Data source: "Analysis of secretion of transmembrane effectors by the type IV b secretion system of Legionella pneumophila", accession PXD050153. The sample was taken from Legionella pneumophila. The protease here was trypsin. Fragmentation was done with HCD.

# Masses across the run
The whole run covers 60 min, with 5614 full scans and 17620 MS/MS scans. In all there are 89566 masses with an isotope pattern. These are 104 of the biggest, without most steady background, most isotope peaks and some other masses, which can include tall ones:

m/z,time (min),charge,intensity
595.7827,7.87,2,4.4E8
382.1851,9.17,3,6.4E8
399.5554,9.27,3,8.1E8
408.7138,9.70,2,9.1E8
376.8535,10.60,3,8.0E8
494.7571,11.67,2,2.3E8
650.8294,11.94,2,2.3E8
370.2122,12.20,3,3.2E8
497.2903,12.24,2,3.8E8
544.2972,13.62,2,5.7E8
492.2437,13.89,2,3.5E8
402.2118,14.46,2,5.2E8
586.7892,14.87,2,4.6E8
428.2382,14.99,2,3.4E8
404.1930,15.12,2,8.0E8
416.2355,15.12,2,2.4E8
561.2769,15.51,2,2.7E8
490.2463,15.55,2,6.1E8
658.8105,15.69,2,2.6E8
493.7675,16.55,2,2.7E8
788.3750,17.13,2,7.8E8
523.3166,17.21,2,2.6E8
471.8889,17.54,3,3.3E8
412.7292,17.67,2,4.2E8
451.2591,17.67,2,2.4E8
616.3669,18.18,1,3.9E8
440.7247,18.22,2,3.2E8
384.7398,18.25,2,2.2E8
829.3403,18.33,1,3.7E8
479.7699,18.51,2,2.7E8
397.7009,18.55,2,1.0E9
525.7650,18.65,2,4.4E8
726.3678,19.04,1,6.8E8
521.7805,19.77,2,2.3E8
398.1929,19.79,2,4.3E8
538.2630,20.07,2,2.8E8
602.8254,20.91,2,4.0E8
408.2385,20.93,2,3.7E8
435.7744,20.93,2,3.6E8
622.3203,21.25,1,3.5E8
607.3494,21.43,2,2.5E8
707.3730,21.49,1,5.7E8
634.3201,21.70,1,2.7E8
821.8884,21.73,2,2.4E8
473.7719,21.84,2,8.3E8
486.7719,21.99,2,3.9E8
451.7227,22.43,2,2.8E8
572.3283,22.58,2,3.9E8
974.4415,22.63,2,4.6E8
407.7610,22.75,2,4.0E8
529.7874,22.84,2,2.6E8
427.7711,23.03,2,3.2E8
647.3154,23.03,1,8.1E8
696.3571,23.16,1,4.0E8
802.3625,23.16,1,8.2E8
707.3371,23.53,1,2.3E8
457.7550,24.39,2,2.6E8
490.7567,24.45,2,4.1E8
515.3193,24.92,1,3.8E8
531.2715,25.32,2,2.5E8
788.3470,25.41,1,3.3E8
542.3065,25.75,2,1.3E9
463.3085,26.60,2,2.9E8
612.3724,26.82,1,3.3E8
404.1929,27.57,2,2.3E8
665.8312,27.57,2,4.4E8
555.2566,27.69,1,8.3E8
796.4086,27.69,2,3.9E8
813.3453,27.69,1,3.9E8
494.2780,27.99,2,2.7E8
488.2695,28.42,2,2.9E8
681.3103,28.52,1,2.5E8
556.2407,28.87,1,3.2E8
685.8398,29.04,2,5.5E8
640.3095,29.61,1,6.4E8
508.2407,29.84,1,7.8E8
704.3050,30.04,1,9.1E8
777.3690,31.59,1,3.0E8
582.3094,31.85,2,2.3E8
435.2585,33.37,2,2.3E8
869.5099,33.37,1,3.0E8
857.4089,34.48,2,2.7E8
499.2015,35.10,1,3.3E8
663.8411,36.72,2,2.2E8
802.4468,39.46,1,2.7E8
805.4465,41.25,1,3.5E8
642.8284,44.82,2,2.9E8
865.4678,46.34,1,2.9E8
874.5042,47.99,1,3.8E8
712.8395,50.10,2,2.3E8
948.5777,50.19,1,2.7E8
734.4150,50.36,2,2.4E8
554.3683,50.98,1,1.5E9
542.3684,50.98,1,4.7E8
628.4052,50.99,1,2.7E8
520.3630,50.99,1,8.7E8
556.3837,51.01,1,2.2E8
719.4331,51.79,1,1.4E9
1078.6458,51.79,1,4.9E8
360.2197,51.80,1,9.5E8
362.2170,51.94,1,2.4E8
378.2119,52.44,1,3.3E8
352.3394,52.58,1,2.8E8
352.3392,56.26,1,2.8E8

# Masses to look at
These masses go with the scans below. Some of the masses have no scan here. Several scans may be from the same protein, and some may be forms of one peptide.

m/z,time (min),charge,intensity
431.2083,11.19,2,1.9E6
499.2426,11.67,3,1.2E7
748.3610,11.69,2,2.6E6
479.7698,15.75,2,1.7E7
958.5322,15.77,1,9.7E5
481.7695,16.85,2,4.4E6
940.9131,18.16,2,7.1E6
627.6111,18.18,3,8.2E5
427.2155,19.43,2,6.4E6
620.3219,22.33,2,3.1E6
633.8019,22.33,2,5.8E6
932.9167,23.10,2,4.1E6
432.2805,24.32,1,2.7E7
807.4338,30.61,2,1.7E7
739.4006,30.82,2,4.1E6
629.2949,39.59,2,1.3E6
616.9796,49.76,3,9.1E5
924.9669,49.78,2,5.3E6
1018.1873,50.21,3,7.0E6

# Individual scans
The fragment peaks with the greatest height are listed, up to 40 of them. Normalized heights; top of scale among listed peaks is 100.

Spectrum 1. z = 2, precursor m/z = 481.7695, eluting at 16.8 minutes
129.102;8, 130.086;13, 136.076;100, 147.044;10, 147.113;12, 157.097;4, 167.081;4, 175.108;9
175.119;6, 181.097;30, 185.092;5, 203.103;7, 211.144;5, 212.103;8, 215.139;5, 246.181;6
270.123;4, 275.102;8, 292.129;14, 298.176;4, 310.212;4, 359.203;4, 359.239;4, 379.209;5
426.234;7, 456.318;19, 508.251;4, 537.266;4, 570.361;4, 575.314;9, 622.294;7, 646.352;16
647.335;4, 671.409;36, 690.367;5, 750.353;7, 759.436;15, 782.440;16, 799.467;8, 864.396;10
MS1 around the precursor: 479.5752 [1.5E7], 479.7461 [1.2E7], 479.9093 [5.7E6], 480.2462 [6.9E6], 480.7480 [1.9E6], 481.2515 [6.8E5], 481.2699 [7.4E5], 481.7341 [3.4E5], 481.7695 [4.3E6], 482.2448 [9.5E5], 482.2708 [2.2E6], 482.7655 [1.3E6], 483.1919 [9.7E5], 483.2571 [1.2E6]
Peak assignments: 147.113 y1 | 246.181 y2 | 456.318 y4 | 570.361 y5 | 671.409 y6 | 799.467 y7 | 292.129 b2 | 129.102 y1-H2O | 130.086 y1-NH3 | 782.440 y7-NH3 | 275.102 b2-NH3 | 211.144 internal PL | 212.103 internal NP | 310.212 internal PLV | 426.234 internal TNPL | 136.076 imm(Y)
Suggested sequence: YQTNPLVK
Est. probability: 99%

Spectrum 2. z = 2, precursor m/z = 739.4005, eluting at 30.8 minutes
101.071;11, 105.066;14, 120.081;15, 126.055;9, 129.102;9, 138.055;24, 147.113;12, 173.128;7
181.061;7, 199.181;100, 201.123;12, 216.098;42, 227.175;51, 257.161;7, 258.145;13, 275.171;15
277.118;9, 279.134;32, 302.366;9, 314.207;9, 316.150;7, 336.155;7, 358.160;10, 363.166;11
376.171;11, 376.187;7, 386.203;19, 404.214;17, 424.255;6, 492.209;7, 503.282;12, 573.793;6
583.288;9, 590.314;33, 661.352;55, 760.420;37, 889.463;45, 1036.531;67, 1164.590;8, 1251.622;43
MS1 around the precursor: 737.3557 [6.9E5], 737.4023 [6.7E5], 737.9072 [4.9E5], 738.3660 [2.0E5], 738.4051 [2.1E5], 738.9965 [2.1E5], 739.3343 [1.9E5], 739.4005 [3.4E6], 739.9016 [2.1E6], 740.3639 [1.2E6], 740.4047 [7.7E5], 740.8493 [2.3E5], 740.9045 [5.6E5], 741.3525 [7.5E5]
Peak assignments: 147.113 y1 | 275.171 y2 | 404.214 y3 | 503.282 y4 | 590.314 y5 | 661.352 y6 | 760.420 y7 | 889.463 y8 | 1036.531 y9 | 1164.590 y10 | 1251.622 y11 | 227.175 b2 | 314.207 b3 | 129.102 y1-H2O | 257.161 y2-H2O | 258.145 y2-NH3 | 386.203 y3-H2O | 573.793 y10-H2O++ | 424.255 b4-H2O | 199.181 a2 | 173.128 internal LS-CO | 201.123 internal LS | 216.098 internal SQ | 277.118 internal FE | 316.150 internal SVE | 363.166 internal SQF | 376.187 internal FEV | 492.209 internal SQFE | 101.071 imm(Q) | 120.081 imm(F)
Suggested sequence: LLSQFEVASVEQK
Est. probability: 99%

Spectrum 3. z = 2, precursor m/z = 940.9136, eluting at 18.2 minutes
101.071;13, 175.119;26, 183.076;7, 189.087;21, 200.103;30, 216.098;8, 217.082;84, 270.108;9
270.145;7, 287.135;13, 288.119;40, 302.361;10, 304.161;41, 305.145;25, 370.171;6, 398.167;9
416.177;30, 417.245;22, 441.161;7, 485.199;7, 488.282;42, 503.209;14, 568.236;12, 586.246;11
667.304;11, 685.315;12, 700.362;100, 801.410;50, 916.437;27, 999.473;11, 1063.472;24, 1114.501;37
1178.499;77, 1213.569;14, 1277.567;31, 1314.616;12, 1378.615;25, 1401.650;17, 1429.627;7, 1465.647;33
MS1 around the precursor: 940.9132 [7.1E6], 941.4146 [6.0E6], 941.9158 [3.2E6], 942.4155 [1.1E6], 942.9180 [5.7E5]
Peak assignments: 175.119 y1 | 304.161 y2 | 417.245 y3 | 488.282 y4 | 700.362 y6 | 801.410 y7 | 916.437 y8 | 1063.472 y9 | 1178.499 y10 | 1277.567 y11 | 1378.615 y12 | 1465.647 y13 | 217.082 b2 | 288.119 b3 | 416.177 b4 | 503.209 b5 | 287.135 y2-NH3 | 999.473 y9-CH4SO | 1114.501 y10-CH4SO | 1213.569 y11-CH4SO | 1314.616 y12-CH4SO | 1401.650 y13-CH4SO | 270.108 b3-H2O | 398.167 b4-H2O | 485.199 b5-H2O | 586.246 b6-H2O | 685.315 b7-H2O | 189.087 a2 | 200.103 internal AQ | 216.098 internal QS | 101.071 imm(Q)
Suggested sequence: SEAQSTVDM[+15.9949]DTPDAIER
Est. probability: 99%

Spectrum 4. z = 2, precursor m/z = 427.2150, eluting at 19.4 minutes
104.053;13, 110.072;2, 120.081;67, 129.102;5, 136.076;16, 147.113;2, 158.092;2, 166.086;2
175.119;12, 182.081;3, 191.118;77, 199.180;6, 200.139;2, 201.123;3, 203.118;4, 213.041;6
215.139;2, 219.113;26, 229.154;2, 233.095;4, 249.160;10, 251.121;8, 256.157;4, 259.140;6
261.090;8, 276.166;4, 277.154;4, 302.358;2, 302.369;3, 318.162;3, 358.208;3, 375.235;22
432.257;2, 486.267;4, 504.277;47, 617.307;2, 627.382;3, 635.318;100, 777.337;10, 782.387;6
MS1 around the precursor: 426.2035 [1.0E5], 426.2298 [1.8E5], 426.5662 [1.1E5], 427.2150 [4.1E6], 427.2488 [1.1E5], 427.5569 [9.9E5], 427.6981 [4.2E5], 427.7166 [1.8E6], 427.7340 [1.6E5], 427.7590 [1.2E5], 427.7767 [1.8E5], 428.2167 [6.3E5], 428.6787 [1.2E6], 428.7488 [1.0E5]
Peak assignments: 175.119 y1 | 276.166 y2 | 375.235 y3 | 504.277 y4 | 635.318 y5 | 318.162 y5++ | 782.387 y6 | 219.113 b2 | 158.092 y1-NH3 | 259.140 y2-NH3 | 358.208 y3-NH3 | 486.267 y4-H2O | 617.307 y5-H2O | 191.118 a2 | 201.123 internal VT | 233.095 internal ME-CO | 261.090 internal ME | 104.053 imm(M) | 120.081 imm(F)
Suggested sequence: AFMEVTR
Est. probability: 99%

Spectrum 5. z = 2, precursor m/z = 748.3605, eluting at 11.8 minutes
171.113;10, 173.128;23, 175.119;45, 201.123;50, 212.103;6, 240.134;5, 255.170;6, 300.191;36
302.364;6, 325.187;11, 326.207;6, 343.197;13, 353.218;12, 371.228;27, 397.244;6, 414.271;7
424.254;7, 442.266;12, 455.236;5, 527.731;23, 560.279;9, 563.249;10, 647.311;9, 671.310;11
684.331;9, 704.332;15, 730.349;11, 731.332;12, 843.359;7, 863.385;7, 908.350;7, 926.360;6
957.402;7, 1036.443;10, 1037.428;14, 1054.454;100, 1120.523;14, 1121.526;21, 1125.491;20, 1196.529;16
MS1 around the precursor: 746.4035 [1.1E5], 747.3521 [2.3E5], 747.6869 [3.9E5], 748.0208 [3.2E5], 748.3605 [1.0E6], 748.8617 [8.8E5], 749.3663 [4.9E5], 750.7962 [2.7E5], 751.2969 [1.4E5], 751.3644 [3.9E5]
Peak assignments: 455.236 y4 | 671.310 y6 | 843.359 y8 | 957.402 y9 | 1054.454 y10 | 527.731 y10++ | 1125.491 y11 | 563.249 y11++ | 1196.529 y12 | 201.123 b2 | 300.191 b3 | 371.228 b4 | 442.266 b5 | 1036.443 y10-H2O | 1037.428 y10-NH3 | 353.218 b4-H2O | 424.254 b5-H2O | 173.128 a2 | 414.271 a5 | 171.113 internal VA | 212.103 internal PN | 240.134 internal AAP
Suggested sequence: SLVAAPNGDSEGNHK
Est. probability: 99%

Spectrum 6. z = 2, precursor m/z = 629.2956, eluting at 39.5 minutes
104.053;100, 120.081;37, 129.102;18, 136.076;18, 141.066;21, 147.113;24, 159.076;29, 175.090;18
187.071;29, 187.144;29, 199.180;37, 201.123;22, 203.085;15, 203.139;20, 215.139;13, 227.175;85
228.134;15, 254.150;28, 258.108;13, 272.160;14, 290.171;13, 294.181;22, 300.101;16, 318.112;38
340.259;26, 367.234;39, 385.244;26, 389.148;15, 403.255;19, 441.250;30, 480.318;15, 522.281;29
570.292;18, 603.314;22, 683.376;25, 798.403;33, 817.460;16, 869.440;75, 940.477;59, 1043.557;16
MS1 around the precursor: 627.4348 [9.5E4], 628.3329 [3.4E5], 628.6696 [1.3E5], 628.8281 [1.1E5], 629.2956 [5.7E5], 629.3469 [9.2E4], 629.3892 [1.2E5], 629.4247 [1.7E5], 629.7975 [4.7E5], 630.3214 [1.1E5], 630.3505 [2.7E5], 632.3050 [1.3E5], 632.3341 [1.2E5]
Peak assignments: 147.113 y1 | 294.181 y2 | 441.250 y3 | 570.292 y4 | 683.376 y5 | 798.403 y6 | 869.440 y7 | 940.477 y8 | 187.071 b2 | 318.112 b3 | 389.148 b4 | 129.102 y1-H2O | 300.101 b3-H2O | 159.076 a2 | 175.090 internal MA-CO | 203.085 internal MA | 258.108 internal AAD | 104.053 imm(M) | 120.081 imm(F)
Suggested sequence: ADMAADIEFFK
Est. probability: 99%

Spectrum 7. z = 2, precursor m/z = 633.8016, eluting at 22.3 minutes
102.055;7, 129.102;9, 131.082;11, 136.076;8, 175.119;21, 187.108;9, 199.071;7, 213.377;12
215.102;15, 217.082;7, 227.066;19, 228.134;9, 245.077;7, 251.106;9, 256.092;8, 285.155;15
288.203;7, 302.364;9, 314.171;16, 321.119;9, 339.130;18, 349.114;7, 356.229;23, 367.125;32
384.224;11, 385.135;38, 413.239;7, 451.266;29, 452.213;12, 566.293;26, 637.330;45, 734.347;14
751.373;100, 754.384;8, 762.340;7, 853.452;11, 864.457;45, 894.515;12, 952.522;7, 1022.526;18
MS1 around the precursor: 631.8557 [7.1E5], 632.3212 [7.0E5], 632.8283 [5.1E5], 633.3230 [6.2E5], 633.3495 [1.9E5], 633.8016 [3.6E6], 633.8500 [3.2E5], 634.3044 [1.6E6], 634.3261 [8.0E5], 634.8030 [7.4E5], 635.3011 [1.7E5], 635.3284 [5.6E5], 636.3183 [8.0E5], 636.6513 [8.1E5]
Peak assignments: 175.119 y1 | 288.203 y2 | 451.266 y3 | 566.293 y4 | 637.330 y5 | 751.373 y6 | 864.457 y7 | 1022.526 y9 | 245.077 b2 | 734.347 y6-NH3 | 227.066 b2-H2O | 385.135 b4-H2O | 102.055 a1 | 217.082 a2 | 228.134 internal LN | 136.076 imm(Y)
Suggested sequence: EDGTLNADYIR
Est. probability: 99%

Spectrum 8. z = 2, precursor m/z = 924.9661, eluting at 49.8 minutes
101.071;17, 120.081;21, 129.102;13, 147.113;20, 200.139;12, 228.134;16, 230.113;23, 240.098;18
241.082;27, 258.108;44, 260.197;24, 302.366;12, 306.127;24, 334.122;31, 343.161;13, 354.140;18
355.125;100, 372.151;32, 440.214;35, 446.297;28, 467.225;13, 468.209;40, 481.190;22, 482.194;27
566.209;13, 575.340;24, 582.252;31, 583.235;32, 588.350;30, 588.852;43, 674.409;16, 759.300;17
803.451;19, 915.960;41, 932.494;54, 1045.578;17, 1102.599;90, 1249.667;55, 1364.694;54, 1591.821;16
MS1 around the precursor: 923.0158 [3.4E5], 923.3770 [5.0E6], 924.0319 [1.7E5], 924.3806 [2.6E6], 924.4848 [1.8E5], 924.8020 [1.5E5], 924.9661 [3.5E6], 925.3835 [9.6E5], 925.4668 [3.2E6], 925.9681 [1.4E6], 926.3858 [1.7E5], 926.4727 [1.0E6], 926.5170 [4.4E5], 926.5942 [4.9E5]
Peak assignments: 147.113 y1 | 260.197 y2 | 446.297 y4 | 575.340 y5 | 674.409 y6 | 803.451 y7 | 932.494 y8 | 1045.578 y9 | 1102.599 y10 | 1249.667 y11 | 1364.694 y12 | 1591.821 y14 | 258.108 b2 | 372.151 b3 | 129.102 y1-H2O | 240.098 b2-H2O | 241.082 b2-NH3 | 354.140 b3-H2O | 355.125 b3-NH3 | 467.225 b4-H2O | 468.209 b4-NH3 | 582.252 b5-H2O | 583.235 b5-NH3 | 101.071 a1 | 230.113 a2 | 915.960 parent-H2O++ | 200.139 internal NL-CO | 228.134 internal NL | 343.161 internal NLD | 120.081 imm(F)
Suggested sequence: QENLDFGIEEVESVIK
Est. probability: 99%

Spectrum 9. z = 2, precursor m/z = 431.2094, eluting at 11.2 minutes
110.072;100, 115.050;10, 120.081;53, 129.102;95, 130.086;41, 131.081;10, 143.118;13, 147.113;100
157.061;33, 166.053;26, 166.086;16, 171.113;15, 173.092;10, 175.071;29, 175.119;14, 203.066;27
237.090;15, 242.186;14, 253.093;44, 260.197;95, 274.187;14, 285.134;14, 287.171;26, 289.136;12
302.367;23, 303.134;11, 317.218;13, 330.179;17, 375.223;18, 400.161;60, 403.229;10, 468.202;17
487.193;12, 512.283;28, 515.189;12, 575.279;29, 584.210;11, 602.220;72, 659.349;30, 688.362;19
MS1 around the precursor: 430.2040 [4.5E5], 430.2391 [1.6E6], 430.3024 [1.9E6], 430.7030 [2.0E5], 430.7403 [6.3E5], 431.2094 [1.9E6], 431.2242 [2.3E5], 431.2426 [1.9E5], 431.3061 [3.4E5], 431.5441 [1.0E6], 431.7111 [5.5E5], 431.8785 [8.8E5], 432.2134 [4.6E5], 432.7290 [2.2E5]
Peak assignments: 147.113 y1 | 260.197 y2 | 375.223 y3 | 512.283 y4 | 659.349 y5 | 330.179 y5++ | 203.066 b2 | 487.193 b4 | 602.220 b5 | 129.102 y1-H2O | 130.086 y1-NH3 | 242.186 y2-H2O | 584.210 b5-H2O | 175.071 a2 | 253.093 internal HD | 285.134 internal FH | 400.161 internal DFH | 515.189 internal DFHD | 110.072 imm(H) | 120.081 imm(F)
Suggested sequence: SDFHDIK
Est. probability: 99%

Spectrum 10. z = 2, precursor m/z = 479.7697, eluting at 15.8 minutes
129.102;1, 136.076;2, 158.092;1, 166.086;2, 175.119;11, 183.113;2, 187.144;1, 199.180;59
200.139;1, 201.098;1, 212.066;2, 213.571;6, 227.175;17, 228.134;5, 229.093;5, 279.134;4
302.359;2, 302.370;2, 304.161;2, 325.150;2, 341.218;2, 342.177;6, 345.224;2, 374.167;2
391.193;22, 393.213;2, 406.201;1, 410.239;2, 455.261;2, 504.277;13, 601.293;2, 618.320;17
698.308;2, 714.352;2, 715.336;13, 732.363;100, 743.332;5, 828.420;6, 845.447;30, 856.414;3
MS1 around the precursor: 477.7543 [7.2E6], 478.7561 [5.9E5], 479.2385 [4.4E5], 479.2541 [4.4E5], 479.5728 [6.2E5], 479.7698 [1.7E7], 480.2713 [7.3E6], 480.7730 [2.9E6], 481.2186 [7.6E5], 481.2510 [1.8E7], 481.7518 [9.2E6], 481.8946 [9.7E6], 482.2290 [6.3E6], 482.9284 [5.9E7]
Peak assignments: 175.119 y1 | 304.161 y2 | 391.193 y3 | 504.277 y4 | 618.320 y5 | 732.363 y6 | 845.447 y7 | 227.175 b2 | 341.218 b3 | 455.261 b4 | 158.092 y1-NH3 | 374.167 y3-NH3 | 601.293 y5-NH3 | 714.352 y6-H2O | 715.336 y6-NH3 | 828.420 y7-NH3 | 199.180 a2 | 200.139 internal LN-CO | 201.098 internal NN-CO | 228.134 internal LN | 229.093 internal NN | 342.177 internal LNN
Suggested sequence: ILNNISER
Est. probability: 99%

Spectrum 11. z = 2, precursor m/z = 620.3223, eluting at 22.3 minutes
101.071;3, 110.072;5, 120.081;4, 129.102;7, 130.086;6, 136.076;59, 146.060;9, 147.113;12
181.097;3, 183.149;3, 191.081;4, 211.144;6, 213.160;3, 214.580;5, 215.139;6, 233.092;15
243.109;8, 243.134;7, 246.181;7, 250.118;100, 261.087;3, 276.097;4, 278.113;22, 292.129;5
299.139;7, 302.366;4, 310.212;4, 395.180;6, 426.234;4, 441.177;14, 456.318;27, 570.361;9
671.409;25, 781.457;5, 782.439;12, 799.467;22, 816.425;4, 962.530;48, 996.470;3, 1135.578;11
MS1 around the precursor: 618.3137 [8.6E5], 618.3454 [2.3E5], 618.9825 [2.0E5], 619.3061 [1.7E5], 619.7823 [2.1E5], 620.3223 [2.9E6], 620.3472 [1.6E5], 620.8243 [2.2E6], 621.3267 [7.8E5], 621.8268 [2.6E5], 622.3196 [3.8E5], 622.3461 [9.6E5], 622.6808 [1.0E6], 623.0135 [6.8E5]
Compared with scan 1, this peptide measures about 277.11 Da heavier. Recurring here: that scan's y1, y2, y4, y5, y6 and y7.
Peak assignments: 147.113 y1 | 246.181 y2 | 456.318 y4 | 570.361 y5 | 671.409 y6 | 799.467 y7 | 962.530 y8 | 278.113 b2 | 441.177 b3 | 129.102 y1-H2O | 130.086 y1-NH3 | 781.457 y7-H2O | 782.439 y7-NH3 | 261.087 b2-NH3 | 250.118 a2 | 183.149 internal PL-CO | 211.144 internal PL | 213.160 internal LV | 292.129 internal YQ | 310.212 internal PLV | 426.234 internal TNPL | 101.071 imm(Q) | 136.076 imm(Y)
Suggested sequence: NYYQTNPLVK
Est. probability: 99%

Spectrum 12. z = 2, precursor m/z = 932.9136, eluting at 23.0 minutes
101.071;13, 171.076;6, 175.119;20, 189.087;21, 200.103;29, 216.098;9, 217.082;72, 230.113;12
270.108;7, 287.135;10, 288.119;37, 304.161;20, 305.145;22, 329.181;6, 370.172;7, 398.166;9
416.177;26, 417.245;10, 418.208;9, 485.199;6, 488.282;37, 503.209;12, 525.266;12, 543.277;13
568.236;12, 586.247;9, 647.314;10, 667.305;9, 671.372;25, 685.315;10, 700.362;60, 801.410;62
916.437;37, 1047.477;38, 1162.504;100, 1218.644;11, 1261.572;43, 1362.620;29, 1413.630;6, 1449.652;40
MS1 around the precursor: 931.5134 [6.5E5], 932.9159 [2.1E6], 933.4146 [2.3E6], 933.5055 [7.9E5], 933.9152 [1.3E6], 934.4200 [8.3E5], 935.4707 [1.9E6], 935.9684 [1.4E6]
Relative to scan 3, the neutral mass is about 16.00 Da lighter. The peaks in common include that scan's b5, y1, y2, y3, y4, y6, y7 and y8. Shifted by that mass: scan 3's y9 to 1047.477, y10 to 1162.504, y11 to 1261.572, y12 to 1362.620, y13 to 1449.652.
Peak assignments: 175.119 y1 | 304.161 y2 | 417.245 y3 | 488.282 y4 | 700.362 y6 | 801.410 y7 | 916.437 y8 | 1047.477 y9 | 1162.504 y10 | 1261.572 y11 | 1362.620 y12 | 1449.652 y13 | 217.082 b2 | 288.119 b3 | 416.177 b4 | 503.209 b5 | 287.135 y2-NH3 | 270.108 b3-H2O | 398.166 b4-H2O | 485.199 b5-H2O | 586.247 b6-H2O | 685.315 b7-H2O | 189.087 a2 | 200.103 internal AQ | 216.098 internal QS | 101.071 imm(Q)
Suggested sequence: SEAQSTVDMDTPDAIER
Est. probability: 99%

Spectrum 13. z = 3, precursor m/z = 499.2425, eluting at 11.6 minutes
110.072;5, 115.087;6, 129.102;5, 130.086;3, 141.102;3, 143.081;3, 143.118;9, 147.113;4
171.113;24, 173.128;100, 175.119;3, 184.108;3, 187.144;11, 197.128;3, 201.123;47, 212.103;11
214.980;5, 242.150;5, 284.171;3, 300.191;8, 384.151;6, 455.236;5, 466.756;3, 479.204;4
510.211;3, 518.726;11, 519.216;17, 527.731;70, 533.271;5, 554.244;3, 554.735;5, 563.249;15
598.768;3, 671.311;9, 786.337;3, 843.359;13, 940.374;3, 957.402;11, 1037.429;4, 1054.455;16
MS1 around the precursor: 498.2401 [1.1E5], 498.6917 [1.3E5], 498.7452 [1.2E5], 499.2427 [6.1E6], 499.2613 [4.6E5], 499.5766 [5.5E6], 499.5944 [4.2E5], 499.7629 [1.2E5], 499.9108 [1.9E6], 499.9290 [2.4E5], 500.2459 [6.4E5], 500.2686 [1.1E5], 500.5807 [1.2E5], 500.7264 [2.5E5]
The same neutral mass as scan 5, in a different charge state and at about the same time. Recurring here: that scan's b3, y4, y6, y8, y9, y10, y10++ and y11++.
Peak assignments: 147.113 y1 | 284.171 y2 | 455.236 y4 | 671.311 y6 | 786.337 y7 | 843.359 y8 | 957.402 y9 | 479.204 y9++ | 1054.455 y10 | 527.731 y10++ | 563.249 y11++ | 598.768 y12++ | 201.123 b2 | 300.191 b3 | 129.102 y1-H2O | 130.086 y1-NH3 | 940.374 y9-NH3 | 1037.429 y10-NH3 | 518.726 y10-H2O++ | 519.216 y10-NH3++ | 554.244 y11-H2O++ | 554.735 y11-NH3++ | 173.128 a2 | 115.087 internal AA-CO | 143.081 internal AA | 143.118 internal VA-CO | 171.113 internal VA | 184.108 internal PN-CO | 212.103 internal PN | 242.150 internal VAA | 384.151 internal PNGD | 110.072 imm(H)
Suggested sequence: SLVAAPNGDSEGNHK
Est. probability: 99%

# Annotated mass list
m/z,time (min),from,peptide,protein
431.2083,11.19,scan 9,SDFHDIK,Uncharacterized protein (Q5ZWA2)
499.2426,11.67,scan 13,SLVAAPNGDSEGNHK,Uncharacterized protein (Q5ZWA2)
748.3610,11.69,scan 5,SLVAAPNGDSEGNHK,Uncharacterized protein (Q5ZWA2)
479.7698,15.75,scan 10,ILNNISER,Uncharacterized protein (Q5ZWA2)
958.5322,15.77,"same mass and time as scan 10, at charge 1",ILNNISER,Uncharacterized protein (Q5ZWA2)
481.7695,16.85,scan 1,YQTNPLVK,Uncharacterized protein (Q5ZWA2)
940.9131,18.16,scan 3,SEAQSTVDM[+15.9949]DTPDAIER,Uncharacterized protein (Q5ZWA2)
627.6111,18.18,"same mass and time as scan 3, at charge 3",SEAQSTVDM[+15.9949]DTPDAIER,Uncharacterized protein (Q5ZWA2)
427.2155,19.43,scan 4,AFMEVTR,Uncharacterized protein (Q5ZWA2)
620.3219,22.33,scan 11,NYYQTNPLVK,Uncharacterized protein (Q5ZWA2)
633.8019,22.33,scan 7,EDGTLNADYIR,Uncharacterized protein (Q5ZWA2)
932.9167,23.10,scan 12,SEAQSTVDMDTPDAIER,Uncharacterized protein (Q5ZWA2)
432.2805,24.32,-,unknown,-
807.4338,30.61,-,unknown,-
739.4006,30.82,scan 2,LLSQFEVASVEQK,Uncharacterized protein (Q5ZWA2)
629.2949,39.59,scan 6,ADMAADIEFFK,Uncharacterized protein (Q5ZWA2)
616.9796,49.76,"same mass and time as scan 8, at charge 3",QENLDFGIEEVESVIK,Uncharacterized protein (Q5ZWA2)
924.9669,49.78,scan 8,QENLDFGIEEVESVIK,Uncharacterized protein (Q5ZWA2)
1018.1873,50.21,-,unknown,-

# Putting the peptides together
- Scans 1, 2, 3, 4, 5, 6, 7, 8, 9, 10, 11, 12 and 13: 11 peptides of Uncharacterized protein (lpg1183, Q5ZWA2). These scans cover residues 139-145, 165-179, 209-225, 246-256, 302-312, 347-354, 384-390, 403-415, 418-427 and 608-623 of its 630 residues.